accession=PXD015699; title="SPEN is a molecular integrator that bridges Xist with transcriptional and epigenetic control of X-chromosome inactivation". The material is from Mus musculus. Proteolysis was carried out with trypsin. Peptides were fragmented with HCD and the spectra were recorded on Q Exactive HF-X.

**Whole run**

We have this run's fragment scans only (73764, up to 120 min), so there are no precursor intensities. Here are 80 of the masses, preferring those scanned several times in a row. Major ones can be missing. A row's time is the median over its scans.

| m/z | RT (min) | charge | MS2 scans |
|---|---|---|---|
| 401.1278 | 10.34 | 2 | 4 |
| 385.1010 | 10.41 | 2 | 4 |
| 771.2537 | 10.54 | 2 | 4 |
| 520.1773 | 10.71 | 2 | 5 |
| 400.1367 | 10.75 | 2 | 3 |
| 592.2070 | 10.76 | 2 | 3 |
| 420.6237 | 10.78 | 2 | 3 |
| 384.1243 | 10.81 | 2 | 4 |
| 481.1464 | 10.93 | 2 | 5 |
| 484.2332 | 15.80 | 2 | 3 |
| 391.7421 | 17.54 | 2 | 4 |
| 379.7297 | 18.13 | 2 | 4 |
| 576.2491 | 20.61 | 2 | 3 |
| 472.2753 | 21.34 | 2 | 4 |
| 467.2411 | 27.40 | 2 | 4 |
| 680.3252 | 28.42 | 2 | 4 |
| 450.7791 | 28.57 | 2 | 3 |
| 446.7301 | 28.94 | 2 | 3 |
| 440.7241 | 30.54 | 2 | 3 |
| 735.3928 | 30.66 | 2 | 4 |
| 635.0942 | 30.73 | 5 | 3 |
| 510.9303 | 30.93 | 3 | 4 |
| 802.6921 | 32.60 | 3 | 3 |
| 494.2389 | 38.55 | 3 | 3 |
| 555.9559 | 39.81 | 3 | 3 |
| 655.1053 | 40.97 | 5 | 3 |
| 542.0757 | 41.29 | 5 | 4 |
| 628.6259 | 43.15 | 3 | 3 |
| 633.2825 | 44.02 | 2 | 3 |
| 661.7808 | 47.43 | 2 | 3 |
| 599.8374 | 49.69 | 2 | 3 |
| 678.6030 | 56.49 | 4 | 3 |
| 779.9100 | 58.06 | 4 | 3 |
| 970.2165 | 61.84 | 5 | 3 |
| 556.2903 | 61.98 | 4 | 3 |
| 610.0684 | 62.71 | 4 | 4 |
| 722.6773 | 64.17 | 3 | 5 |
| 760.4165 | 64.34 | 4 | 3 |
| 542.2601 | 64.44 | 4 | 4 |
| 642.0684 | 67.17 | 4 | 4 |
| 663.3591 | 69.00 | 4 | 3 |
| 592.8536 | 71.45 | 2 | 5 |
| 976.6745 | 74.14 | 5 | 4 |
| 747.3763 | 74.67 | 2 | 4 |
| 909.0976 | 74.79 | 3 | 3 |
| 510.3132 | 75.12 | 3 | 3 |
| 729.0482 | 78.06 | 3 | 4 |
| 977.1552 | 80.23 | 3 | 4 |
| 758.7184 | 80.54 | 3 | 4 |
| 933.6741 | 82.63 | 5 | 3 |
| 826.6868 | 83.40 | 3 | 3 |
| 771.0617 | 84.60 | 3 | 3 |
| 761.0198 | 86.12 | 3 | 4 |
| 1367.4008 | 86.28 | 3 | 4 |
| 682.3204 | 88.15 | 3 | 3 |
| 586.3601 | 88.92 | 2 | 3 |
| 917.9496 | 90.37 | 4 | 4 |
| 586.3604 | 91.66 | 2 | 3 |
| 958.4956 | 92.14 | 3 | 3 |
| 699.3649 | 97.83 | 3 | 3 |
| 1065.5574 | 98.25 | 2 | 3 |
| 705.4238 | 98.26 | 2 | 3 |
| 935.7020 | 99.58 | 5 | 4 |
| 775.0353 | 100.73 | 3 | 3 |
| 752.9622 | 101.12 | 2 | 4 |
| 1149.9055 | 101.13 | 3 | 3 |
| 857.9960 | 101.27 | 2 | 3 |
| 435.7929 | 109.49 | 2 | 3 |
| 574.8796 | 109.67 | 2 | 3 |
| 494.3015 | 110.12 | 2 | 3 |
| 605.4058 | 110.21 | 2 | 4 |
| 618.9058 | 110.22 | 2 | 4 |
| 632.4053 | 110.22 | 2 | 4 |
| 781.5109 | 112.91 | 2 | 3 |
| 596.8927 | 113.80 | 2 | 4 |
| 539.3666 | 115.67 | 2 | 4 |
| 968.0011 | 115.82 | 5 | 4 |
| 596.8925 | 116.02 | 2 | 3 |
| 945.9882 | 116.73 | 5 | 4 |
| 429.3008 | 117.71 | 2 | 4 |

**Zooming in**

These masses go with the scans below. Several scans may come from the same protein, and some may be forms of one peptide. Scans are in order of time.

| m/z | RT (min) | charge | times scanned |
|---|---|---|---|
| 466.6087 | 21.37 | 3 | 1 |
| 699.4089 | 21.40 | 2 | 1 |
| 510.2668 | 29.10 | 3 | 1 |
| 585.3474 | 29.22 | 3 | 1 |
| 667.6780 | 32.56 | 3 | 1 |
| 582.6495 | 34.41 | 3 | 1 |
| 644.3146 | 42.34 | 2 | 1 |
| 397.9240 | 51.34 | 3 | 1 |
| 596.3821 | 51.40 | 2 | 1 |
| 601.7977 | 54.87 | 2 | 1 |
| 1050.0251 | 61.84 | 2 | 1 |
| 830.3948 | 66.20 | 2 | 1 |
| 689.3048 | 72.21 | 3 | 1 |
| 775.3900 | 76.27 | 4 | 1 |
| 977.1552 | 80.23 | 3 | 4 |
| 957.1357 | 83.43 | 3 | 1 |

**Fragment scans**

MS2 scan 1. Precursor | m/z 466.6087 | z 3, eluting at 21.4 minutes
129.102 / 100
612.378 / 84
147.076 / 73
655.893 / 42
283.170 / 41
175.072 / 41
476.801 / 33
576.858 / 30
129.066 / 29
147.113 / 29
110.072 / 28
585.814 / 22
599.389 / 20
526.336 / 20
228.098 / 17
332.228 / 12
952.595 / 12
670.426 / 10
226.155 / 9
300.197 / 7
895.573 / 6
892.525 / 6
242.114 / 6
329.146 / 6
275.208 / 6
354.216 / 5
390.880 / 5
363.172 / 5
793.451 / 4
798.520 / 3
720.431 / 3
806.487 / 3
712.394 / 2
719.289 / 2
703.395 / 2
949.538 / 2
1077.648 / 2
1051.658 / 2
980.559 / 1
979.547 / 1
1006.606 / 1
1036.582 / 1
Marked peaks: y1-H2O (129.10), a2 (147.08), y1 (147.11), b2 (175.07), int(PK) (226.16), b3-H2O (228.10), y2 (275.21), y6^2 (300.20), b4-H2O (329.15), y3 (332.23), int(GPKA) (354.22), y10^2 (476.80), y11^2 (526.34), y12^2 (576.86), y6 (599.39), y13^2 (612.38), y14^2 (655.89), y7 (670.43), y8 (798.52), y9 (895.57), y10 (952.60), y11 (1051.66)
Assignment: SSATVGPKAPAVGKK (prob. 99%)
From: Histone H2AX (H2ax, P27661)

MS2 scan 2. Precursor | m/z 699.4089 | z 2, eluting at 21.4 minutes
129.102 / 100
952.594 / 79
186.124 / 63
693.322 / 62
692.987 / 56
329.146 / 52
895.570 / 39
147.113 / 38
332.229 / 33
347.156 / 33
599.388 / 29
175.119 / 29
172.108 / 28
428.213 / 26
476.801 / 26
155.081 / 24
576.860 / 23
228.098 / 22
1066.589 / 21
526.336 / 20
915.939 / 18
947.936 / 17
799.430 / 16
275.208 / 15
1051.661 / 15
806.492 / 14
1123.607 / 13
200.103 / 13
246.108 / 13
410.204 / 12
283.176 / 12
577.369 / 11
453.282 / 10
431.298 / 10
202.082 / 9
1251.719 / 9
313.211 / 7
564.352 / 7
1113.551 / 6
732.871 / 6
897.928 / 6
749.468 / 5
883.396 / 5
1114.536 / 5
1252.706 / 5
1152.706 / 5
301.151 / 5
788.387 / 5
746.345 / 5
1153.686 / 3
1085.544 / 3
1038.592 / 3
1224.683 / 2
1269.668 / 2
The same neutral mass as scan 1, at another charge and at about the same time. The peaks in common include scan 1's y3, y6, y9, y10, y10^2, y11, y11^2 and y12^2.
Marked peaks: y1-H2O (129.10), y1 (147.11), int(GP) (155.08), int(GK) (186.12), b3-H2O (228.10), b3 (246.11), y2 (275.21), int(GPK) (283.18), b4-H2O (329.15), y3 (332.23), b4 (347.16), b5-H2O (428.21), y4 (431.30), int(PAVGK) (453.28), y10^2 (476.80), y11^2 (526.34), int(PKAPAV) (564.35), y12^2 (576.86), y6 (599.39), b9 (799.43), y9 (895.57), y10 (952.59), a12 (1038.59), y11 (1051.66), b12 (1066.59), b13 (1123.61), y12 (1152.71)
Assignment: SSATVGPKAPAVGKK (prob. 99%)
From: Histone H2AX (H2ax, P27661)

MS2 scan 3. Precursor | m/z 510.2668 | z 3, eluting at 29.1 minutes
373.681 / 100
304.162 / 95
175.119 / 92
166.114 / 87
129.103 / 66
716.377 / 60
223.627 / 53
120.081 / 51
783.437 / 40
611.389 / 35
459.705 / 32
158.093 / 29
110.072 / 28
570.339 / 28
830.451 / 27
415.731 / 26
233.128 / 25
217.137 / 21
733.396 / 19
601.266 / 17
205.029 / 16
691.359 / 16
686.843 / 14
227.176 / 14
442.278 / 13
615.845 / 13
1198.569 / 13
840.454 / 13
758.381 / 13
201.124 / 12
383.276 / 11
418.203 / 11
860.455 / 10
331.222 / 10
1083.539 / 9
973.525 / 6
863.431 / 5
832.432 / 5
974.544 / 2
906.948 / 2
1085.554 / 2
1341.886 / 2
Marked peaks: y1-NH3 (158.09), y2^2 (166.11), y1 (175.12), y3^2 (223.63), int(LL) (227.18), y2 (331.22), y7^2 (373.68), b3 (383.28), y9^2 (459.71), y5-NH3 (601.27), b5 (611.39), y13^2 (686.84), b7 (783.44), b8 (840.45), b11 (1083.54), b12 (1198.57)
Assignment: RLLIDGDGAGDDRR (prob. 99%)
From: THO complex subunit 7 homolog (Thoc7, Q7TMY4)

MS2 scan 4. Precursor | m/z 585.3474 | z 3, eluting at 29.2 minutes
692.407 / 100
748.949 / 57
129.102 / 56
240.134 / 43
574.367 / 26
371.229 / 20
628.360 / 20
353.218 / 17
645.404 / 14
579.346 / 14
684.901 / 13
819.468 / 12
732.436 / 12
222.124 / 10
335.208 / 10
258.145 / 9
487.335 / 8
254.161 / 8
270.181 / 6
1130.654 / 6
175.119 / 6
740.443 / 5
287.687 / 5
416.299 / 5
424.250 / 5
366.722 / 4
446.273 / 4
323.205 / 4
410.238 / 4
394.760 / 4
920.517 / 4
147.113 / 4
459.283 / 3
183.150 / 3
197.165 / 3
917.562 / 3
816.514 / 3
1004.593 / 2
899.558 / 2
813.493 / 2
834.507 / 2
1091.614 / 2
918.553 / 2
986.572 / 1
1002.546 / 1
Marked peaks: y1-H2O (129.10), y1 (147.11), b2-H2O (240.13), int(PR) (254.16), b2 (258.15), y5^2 (287.69), y6^2 (323.21), b3-H2O (353.22), y7^2 (366.72), b3 (371.23), y8^2 (410.24), y3 (416.30), b8-H2O^2 (459.28), y4 (487.34), y5 (574.37), prec-H2O^3 (579.35), y6 (645.40), y13^2 (692.41), y7 (732.44), y14^2 (748.95), b7-H2O (816.51), y8 (819.47), b8-H2O (917.56), y9 (920.52), b9-H2O (1004.59), b10-H2O (1091.61), y11 (1130.65)
Assignment: EKLPRPLTSSASAIRK (prob. 99%)
From: PHD finger protein 14 (Phf14, Q9D4H9)

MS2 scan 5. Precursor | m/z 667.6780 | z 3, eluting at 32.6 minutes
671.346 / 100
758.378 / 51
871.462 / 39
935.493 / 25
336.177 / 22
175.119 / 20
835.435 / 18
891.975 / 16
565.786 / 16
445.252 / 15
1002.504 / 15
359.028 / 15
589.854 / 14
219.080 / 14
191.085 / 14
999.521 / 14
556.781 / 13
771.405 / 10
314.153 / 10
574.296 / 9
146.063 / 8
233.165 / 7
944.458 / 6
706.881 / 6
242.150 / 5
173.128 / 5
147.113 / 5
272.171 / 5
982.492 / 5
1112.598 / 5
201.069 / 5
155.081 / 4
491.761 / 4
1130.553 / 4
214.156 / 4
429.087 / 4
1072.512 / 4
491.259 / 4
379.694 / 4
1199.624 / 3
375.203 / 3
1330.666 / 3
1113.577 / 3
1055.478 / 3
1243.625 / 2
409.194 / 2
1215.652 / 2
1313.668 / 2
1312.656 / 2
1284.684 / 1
Marked peaks: y1 (175.12), a2 (191.09), b2-H2O (201.07), int(LQ-CO) (214.16), b2 (219.08), int(LQ) (242.15), b3-H2O (314.15), y6^2 (336.18), y7^2 (379.69), y4 (445.25), y9-H2O^2 (491.26), y9-H2O^2 13C (491.76), b9-H2O^2 (556.78), b9^2 (565.79), y5 (574.30), y6 (671.35), y12^2 (706.88), y7 (758.38), y13^2 (771.41), y14^2 (835.44), y8 (871.46), y15^2 (891.98), y16^2 (935.49), y9-NH3 (982.49), y9 (999.52), b8 (1002.50), b9 (1130.55), b11-H2O (1312.66), b11-H2O 13C (1313.67), b11 (1330.67)
Assignment: MSLQEREKQLSPEAQAR (prob. 99%)
From: PHD finger protein 14 (Phf14, Q9D4H9)

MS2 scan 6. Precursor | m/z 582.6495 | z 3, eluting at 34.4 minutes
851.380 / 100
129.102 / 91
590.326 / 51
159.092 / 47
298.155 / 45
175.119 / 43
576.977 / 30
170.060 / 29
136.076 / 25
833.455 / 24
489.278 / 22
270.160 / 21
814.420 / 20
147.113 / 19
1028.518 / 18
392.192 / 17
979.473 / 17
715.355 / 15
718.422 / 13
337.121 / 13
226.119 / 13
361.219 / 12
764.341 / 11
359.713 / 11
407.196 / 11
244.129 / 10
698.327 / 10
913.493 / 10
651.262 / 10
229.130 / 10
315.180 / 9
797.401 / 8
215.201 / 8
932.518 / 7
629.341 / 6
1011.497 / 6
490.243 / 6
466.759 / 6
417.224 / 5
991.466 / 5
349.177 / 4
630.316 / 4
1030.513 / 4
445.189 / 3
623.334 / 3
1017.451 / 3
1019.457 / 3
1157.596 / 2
Marked peaks: y1 (175.12), b6-H2O^2 (349.18), y6^2 (359.71), y3 (361.22), y7^2 (417.22), y8^2 (466.76), y4 (489.28), prec-NH3^3 (576.98), y5 (590.33), b11^2 (629.34), b6-NH3 (698.33), b6 (715.36), y6 (718.42), b7-NH3 (797.40), b7 (814.42), y7 (833.46), b8 (913.49), y8 (932.52), b9-NH3 (1011.50), b9 (1028.52)
Assignment: QGMRLEVVDKTQVSR (prob. 99%)
From: Lethal(3)malignant brain tumor-like protein 2 (L3mbtl2, P59178)

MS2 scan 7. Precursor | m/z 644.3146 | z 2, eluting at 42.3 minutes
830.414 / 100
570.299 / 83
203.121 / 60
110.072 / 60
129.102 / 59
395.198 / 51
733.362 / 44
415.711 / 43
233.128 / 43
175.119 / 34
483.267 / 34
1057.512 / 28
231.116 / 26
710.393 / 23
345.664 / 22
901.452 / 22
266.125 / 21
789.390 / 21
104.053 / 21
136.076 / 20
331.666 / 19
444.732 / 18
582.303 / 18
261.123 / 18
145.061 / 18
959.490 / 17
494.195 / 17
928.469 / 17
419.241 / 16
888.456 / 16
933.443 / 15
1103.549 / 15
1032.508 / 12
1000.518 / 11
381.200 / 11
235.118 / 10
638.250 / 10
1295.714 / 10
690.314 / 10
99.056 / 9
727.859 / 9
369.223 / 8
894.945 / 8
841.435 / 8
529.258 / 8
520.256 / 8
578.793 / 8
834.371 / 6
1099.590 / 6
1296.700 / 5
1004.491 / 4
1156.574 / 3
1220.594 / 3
Marked peaks: immonium M (104.05), immonium Y (136.08), y1 (175.12), a2 (203.12), b2 (231.12), y3 (419.24), y8-H2O^2 (520.26), y8^2 (529.26), y9^2 (578.79), y4 (582.30), y5 (710.39), y6 (841.44), y7 (928.47), y8 (1057.51), y9 (1156.57)
Assignment: MVESMKYPFR (prob. 99%)
From: Lethal(3)malignant brain tumor-like protein 2 (L3mbtl2, P59178)

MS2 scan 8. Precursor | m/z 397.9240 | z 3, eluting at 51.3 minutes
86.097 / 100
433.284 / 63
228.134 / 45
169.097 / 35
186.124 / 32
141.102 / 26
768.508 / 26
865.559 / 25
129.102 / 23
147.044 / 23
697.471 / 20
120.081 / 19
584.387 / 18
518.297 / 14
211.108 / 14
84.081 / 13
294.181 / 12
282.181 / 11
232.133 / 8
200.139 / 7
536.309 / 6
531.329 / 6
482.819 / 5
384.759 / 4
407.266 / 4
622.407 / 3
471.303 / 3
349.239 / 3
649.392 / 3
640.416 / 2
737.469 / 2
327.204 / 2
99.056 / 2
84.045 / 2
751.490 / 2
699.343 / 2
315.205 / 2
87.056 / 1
Marked peaks: immonium K-NH3 (84.08), immonium L/I (86.10), immonium N (87.06), y1-H2O (129.10), int(PA-CO) (141.10), int(PA) (169.10), a2 (200.14), b2-NH3 (211.11), b2 (228.13), int(PAI) (282.18), y3 (315.21), b3 (327.20), y6^2 (349.24), y7^2 (384.76), y8^2 (433.28), y4 (471.30), y9^2 (482.82), y10-NH3^2 (531.33), y5 (584.39), int(PAILRA) (622.41), y6 (697.47), y7 (768.51), y8 (865.56)
Assignment: LNVPAILRAPK (prob. 99%)
From: PHD finger protein 14 (Phf14, Q9D4H9)

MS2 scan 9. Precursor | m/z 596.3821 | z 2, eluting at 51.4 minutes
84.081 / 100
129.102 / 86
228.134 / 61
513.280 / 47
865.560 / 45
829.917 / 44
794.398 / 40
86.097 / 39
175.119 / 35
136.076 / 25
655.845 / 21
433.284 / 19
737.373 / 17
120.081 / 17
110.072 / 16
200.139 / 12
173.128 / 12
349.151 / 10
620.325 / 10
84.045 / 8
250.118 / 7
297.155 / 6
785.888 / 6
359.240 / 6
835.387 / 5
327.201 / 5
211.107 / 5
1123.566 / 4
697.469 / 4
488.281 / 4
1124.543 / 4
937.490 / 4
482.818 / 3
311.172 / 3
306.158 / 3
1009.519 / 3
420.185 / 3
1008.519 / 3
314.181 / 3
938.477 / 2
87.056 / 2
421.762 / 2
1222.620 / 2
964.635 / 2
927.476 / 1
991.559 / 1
Same neutral mass as scan 8, in a different charge state and at about the same time. Shared peaks include scan 8's b2, b3, y6, y8, y8^2 and y9^2.
Marked peaks: immonium K-NH3 (84.08), immonium L/I (86.10), immonium N (87.06), y1-H2O (129.10), a2 (200.14), b2-NH3 (211.11), b2 (228.13), int(NVP) (311.17), b3 (327.20), y8^2 (433.28), y9^2 (482.82), y6 (697.47), y8 (865.56), y9 (964.64)
Assignment: LNVPAILRAPK (prob. 90%)
From: PHD finger protein 14 (Phf14, Q9D4H9)

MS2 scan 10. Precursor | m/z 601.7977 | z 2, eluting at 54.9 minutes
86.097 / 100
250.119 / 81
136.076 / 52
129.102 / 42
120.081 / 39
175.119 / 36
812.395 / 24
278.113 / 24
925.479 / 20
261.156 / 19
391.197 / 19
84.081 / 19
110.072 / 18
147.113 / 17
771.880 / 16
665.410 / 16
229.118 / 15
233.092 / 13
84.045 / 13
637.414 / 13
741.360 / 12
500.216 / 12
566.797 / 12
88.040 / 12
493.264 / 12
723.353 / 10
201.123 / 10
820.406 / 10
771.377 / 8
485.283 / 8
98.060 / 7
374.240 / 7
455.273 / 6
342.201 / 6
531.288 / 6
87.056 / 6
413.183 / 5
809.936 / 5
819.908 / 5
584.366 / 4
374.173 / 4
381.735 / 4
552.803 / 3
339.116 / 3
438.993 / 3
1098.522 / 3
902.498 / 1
Marked peaks: immonium Q-NH3 (84.05), immonium K-NH3 (84.08), immonium L/I (86.10), a1 (87.06), y1-H2O (129.10), immonium Y (136.08), y1 (147.11), y2-NH3 (233.09), y2 (250.12), b2 (278.11), b3-NH3 (374.17), b3 (391.20), y3 (413.18), y4 (500.22), y6-H2O (723.35), y6 (741.36), y7 (812.40), y8 (925.48)
Assignment: NYLALQSYCK (prob. 99%)
From: PHD finger protein 14 (Phf14, Q9D4H9)

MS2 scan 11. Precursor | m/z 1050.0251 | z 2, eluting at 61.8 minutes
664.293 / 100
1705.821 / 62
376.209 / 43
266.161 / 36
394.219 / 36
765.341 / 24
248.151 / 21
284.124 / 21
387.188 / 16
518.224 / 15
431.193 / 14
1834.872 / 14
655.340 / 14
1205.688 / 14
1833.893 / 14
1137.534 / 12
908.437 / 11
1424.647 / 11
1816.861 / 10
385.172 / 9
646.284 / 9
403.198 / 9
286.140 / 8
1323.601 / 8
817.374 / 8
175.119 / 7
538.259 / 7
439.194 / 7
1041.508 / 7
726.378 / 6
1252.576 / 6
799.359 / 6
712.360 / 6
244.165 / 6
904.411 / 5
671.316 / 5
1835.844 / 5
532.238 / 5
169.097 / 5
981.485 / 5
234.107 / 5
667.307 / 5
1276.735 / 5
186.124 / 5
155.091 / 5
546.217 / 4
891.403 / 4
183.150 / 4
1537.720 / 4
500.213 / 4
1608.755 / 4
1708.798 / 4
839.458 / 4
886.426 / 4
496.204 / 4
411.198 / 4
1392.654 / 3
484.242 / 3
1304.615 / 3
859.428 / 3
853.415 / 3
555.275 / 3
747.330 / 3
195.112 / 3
Marked peaks: int(PA) (169.10), y1 (175.12), b2-H2O (248.15), b2 (266.16), b3-H2O (376.21), b3 (394.22), y14^2 (853.42), y6 (891.40), y15-H2O^2 (908.44), y16^2 (981.49), prec-NH3^2 (1041.51), y8 (1137.53), y10 (1323.60), y11 (1424.65), y12 (1537.72), y13 (1608.76), y14 (1705.82), y15-NH3 (1816.86), y15 (1833.89)
Assignment: HKQPALTADFVNYYFER (prob. 99%)
From: PHD finger protein 14 (Phf14, Q9D4H9)

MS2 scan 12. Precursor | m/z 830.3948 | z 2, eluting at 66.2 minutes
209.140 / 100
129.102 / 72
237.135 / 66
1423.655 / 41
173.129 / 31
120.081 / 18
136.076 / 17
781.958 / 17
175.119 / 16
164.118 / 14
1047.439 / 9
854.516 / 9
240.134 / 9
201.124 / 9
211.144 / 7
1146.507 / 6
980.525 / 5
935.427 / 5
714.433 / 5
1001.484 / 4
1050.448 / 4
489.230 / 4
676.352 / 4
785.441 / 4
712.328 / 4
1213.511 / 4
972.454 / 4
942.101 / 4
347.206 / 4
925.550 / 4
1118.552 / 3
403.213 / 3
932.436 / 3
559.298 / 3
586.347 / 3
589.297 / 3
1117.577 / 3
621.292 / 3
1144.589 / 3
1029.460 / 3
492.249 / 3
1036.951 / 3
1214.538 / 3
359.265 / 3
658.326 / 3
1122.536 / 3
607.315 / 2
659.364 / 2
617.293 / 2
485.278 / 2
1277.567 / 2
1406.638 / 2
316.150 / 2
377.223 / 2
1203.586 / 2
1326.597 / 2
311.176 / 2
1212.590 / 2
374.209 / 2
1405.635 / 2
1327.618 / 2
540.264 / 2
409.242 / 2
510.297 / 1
Marked peaks: y1-H2O (129.10), immonium Y (136.08), a2 (209.14), int(PL) (211.14), b2 (237.14), int(PLY) (374.21), y3 (377.22), int(PLYD) (489.23), y4 (492.25), int(PLYDQ) (617.29), y5 (621.29), y11^2 (712.33), y7 (935.43), y8 (1050.45), y9 (1213.51), y10 (1326.60), y11-H2O (1405.64), y11-NH3 (1406.64), y11 (1423.66)
Assignment: HVPLYDQWEDVMK (prob. 99%)
From: Lethal(3)malignant brain tumor-like protein 2 (L3mbtl2, P59178)

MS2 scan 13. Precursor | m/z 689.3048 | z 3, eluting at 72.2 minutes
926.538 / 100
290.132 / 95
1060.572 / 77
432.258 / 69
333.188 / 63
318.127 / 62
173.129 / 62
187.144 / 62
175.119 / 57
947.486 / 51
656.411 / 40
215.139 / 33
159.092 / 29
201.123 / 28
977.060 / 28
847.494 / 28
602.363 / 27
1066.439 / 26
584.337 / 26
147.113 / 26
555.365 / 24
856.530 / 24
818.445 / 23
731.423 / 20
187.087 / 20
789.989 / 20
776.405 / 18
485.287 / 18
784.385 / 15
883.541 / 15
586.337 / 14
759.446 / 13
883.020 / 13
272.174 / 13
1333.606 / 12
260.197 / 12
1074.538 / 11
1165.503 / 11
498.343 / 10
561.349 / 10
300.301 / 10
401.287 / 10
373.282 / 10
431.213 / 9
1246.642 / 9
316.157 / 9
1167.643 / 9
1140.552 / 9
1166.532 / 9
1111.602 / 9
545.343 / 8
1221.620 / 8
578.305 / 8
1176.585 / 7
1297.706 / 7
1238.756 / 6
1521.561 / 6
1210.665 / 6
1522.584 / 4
Marked peaks: a2 (173.13), y1 (175.12), b2 (201.12), y3-NH3 (316.16), y3 (333.19), y4 (432.26), y5 (545.34), y6 (602.36), y10 (1066.44), y13 (1333.61), b16 (1521.56)
Assignment: SLDGSGSEPAVCE[Dehydrated]M[Oxidation]CGIVGTR (prob. 35%)
From: Lethal(3)malignant brain tumor-like protein 2 (L3mbtl2, P59178), if the peptide is right

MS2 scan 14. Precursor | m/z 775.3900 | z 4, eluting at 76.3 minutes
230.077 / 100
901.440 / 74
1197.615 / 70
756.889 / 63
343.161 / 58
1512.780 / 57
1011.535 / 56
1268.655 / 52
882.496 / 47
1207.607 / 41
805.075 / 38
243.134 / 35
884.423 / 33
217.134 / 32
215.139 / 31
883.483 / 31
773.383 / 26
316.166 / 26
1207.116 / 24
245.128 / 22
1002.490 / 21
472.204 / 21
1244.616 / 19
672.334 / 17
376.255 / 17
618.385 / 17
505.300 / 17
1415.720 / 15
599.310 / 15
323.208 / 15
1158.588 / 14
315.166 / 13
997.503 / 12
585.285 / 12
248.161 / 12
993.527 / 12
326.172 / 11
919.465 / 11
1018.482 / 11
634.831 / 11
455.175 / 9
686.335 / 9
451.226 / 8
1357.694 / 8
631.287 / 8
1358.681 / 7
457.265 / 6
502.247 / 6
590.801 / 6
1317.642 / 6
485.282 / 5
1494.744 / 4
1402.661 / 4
Marked peaks: int(LT) (215.14), int(PF-CO) (217.13), b2 (230.08), int(IE) (243.13), int(PF) (245.13), y2 (248.16), a3 (315.17), int(PFA) (316.17), int(PPK) (323.21), b3 (343.16), y3 (376.26), b4-NH3 (455.18), int(IELT) (457.27), b4 (472.20), int(PFAW) (502.25), y4 (505.30), b5 (585.29), y9-NH3^2 (590.80), y9^2 (599.31), y5 (618.39), int(PFAWE) (631.29), y10^2 (634.83), int(PPKGYE) (672.33), b6 (686.34), y12^2 (756.89), y20^3 (805.08), y7 (882.50), y23^3 (919.47), y8-H2O (993.53), y8 (1011.54), y19^2 (1158.59), y9 (1197.62), y20^2 (1207.12), y10 (1268.66), y11 (1415.72), y12 (1512.78)
Assignment: NDIELTPPKGYETQPFAWETYLEKTK (prob. 99%)
From: Lethal(3)malignant brain tumor-like protein 2 (L3mbtl2, P59178)

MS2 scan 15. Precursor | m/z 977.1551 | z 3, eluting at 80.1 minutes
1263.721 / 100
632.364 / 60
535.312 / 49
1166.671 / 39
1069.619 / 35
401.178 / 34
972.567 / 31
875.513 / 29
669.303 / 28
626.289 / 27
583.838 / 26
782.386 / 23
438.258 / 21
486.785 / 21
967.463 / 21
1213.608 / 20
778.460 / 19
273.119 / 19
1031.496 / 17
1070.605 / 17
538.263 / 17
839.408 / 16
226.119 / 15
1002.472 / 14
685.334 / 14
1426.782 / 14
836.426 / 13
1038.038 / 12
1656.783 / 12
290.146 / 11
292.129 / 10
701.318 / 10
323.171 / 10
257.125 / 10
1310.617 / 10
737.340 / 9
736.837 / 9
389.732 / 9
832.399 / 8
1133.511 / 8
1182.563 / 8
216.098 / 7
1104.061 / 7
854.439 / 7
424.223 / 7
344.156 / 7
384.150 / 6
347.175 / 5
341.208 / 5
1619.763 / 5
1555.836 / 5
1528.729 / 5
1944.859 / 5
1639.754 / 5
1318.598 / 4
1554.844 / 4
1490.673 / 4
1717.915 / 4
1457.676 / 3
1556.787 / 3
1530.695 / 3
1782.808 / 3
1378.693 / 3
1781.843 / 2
Marked peaks: no ion series assigned
Assignment: none found

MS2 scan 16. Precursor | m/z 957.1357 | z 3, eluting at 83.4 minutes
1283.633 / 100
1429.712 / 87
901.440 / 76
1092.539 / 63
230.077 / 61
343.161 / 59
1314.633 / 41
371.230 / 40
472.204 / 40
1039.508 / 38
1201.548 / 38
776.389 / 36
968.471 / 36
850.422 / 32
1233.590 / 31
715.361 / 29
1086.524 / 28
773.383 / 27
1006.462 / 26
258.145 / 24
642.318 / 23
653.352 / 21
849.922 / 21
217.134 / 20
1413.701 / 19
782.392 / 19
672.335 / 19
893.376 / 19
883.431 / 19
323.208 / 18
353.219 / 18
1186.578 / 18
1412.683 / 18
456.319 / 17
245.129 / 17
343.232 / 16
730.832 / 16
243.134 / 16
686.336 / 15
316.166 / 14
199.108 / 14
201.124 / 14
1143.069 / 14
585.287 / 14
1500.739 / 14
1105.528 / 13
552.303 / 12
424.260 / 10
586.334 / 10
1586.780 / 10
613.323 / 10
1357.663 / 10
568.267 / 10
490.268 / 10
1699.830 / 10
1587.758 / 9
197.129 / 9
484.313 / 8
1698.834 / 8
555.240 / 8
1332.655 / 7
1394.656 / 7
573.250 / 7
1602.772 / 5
Compared with scan 14, this peptide measures about 229.15 Da lighter. Recurring here: that scan's b2, b3, b4, b5 and b6. Moved by the same mass: scan 14's y7 to 653.35 (y5 here), y8 to 782.39 (y6 here), y9 to 968.47 (y7 here), y10 to 1039.51 (y8 here), y11 to 1186.58 (y9 here).
Marked peaks: int(TP) (199.11), int(PF-CO) (217.13), b2 (230.08), int(IE) (243.13), int(PF) (245.13), y2-H2O (258.15), int(PFA) (316.17), int(PPK) (323.21), b3 (343.16), y3-H2O (371.23), b4 (472.20), y4 (552.30), b5-NH3 (568.27), b5 (585.29), y10^2 (642.32), y5 (653.35), int(PPKGYE) (672.34), b6 (686.34), y6 (782.39), y7 (968.47), y8 (1039.51), y18^2 (1092.54), y19^2 (1143.07), y9 (1186.58), y10 (1283.63), b12 (1357.66), y11-NH3 (1394.66), b14 (1586.78)
Assignment: NDIELTPPKGYETQPFAWETYLEK (prob. 99%)
From: Lethal(3)malignant brain tumor-like protein 2 (L3mbtl2, P59178)
Likely also present: LTPTSVLDYFGTESVQR, charge 2, m/z 956.98; its peaks: y7 (776.39), y9 (1086.52), y10 (1201.55), y11 (1314.63), y12 (1413.70), y13 (1500.74), y15 (1698.83)

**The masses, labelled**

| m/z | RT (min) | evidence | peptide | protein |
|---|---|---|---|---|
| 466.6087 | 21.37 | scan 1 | SSATVGPKAPAVGKK | H2ax |
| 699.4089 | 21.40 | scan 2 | SSATVGPKAPAVGKK | H2ax |
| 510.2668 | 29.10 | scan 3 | RLLIDGDGAGDDRR | Thoc7 |
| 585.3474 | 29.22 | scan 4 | EKLPRPLTSSASAIRK | Phf14 |
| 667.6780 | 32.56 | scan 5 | MSLQEREKQLSPEAQAR | Phf14 |
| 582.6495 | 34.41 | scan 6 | QGMRLEVVDKTQVSR | L3mbtl2 |
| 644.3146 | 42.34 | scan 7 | MVESMKYPFR | L3mbtl2 |
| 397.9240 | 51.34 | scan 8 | LNVPAILRAPK | Phf14 |
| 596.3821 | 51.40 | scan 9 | LNVPAILRAPK | Phf14 |
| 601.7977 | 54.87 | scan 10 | NYLALQSYCK | Phf14 |
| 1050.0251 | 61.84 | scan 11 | HKQPALTADFVNYYFER | Phf14 |
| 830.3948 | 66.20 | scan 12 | HVPLYDQWEDVMK | L3mbtl2 |
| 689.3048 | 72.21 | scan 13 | SLDGSGSEPAVCE[Dehydrated]M[Oxidation]CGIVGTR (only a guess) | L3mbtl2, if the peptide is right |
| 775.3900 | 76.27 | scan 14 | NDIELTPPKGYETQPFAWETYLEKTK | L3mbtl2 |
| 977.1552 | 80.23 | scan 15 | no label | - |
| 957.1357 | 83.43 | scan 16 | NDIELTPPKGYETQPFAWETYLEK | L3mbtl2 |

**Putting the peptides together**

- Scans 4, 5, 8, 9, 10 and 11: 5 peptides of PHD finger protein 14 (Phf14, Q9D4H9). These scans cover residues 503-529, 556-571, 603-619 and 687-697 of its 941 residues.
- Scans 6, 7, 12, 14 and 16: 5 peptides of Lethal(3)malignant brain tumor-like protein 2 (L3mbtl2, P59178). These scans cover residues 200-212, 315-339 and 493-518 of its 703 residues. Scan 13 may belong here too.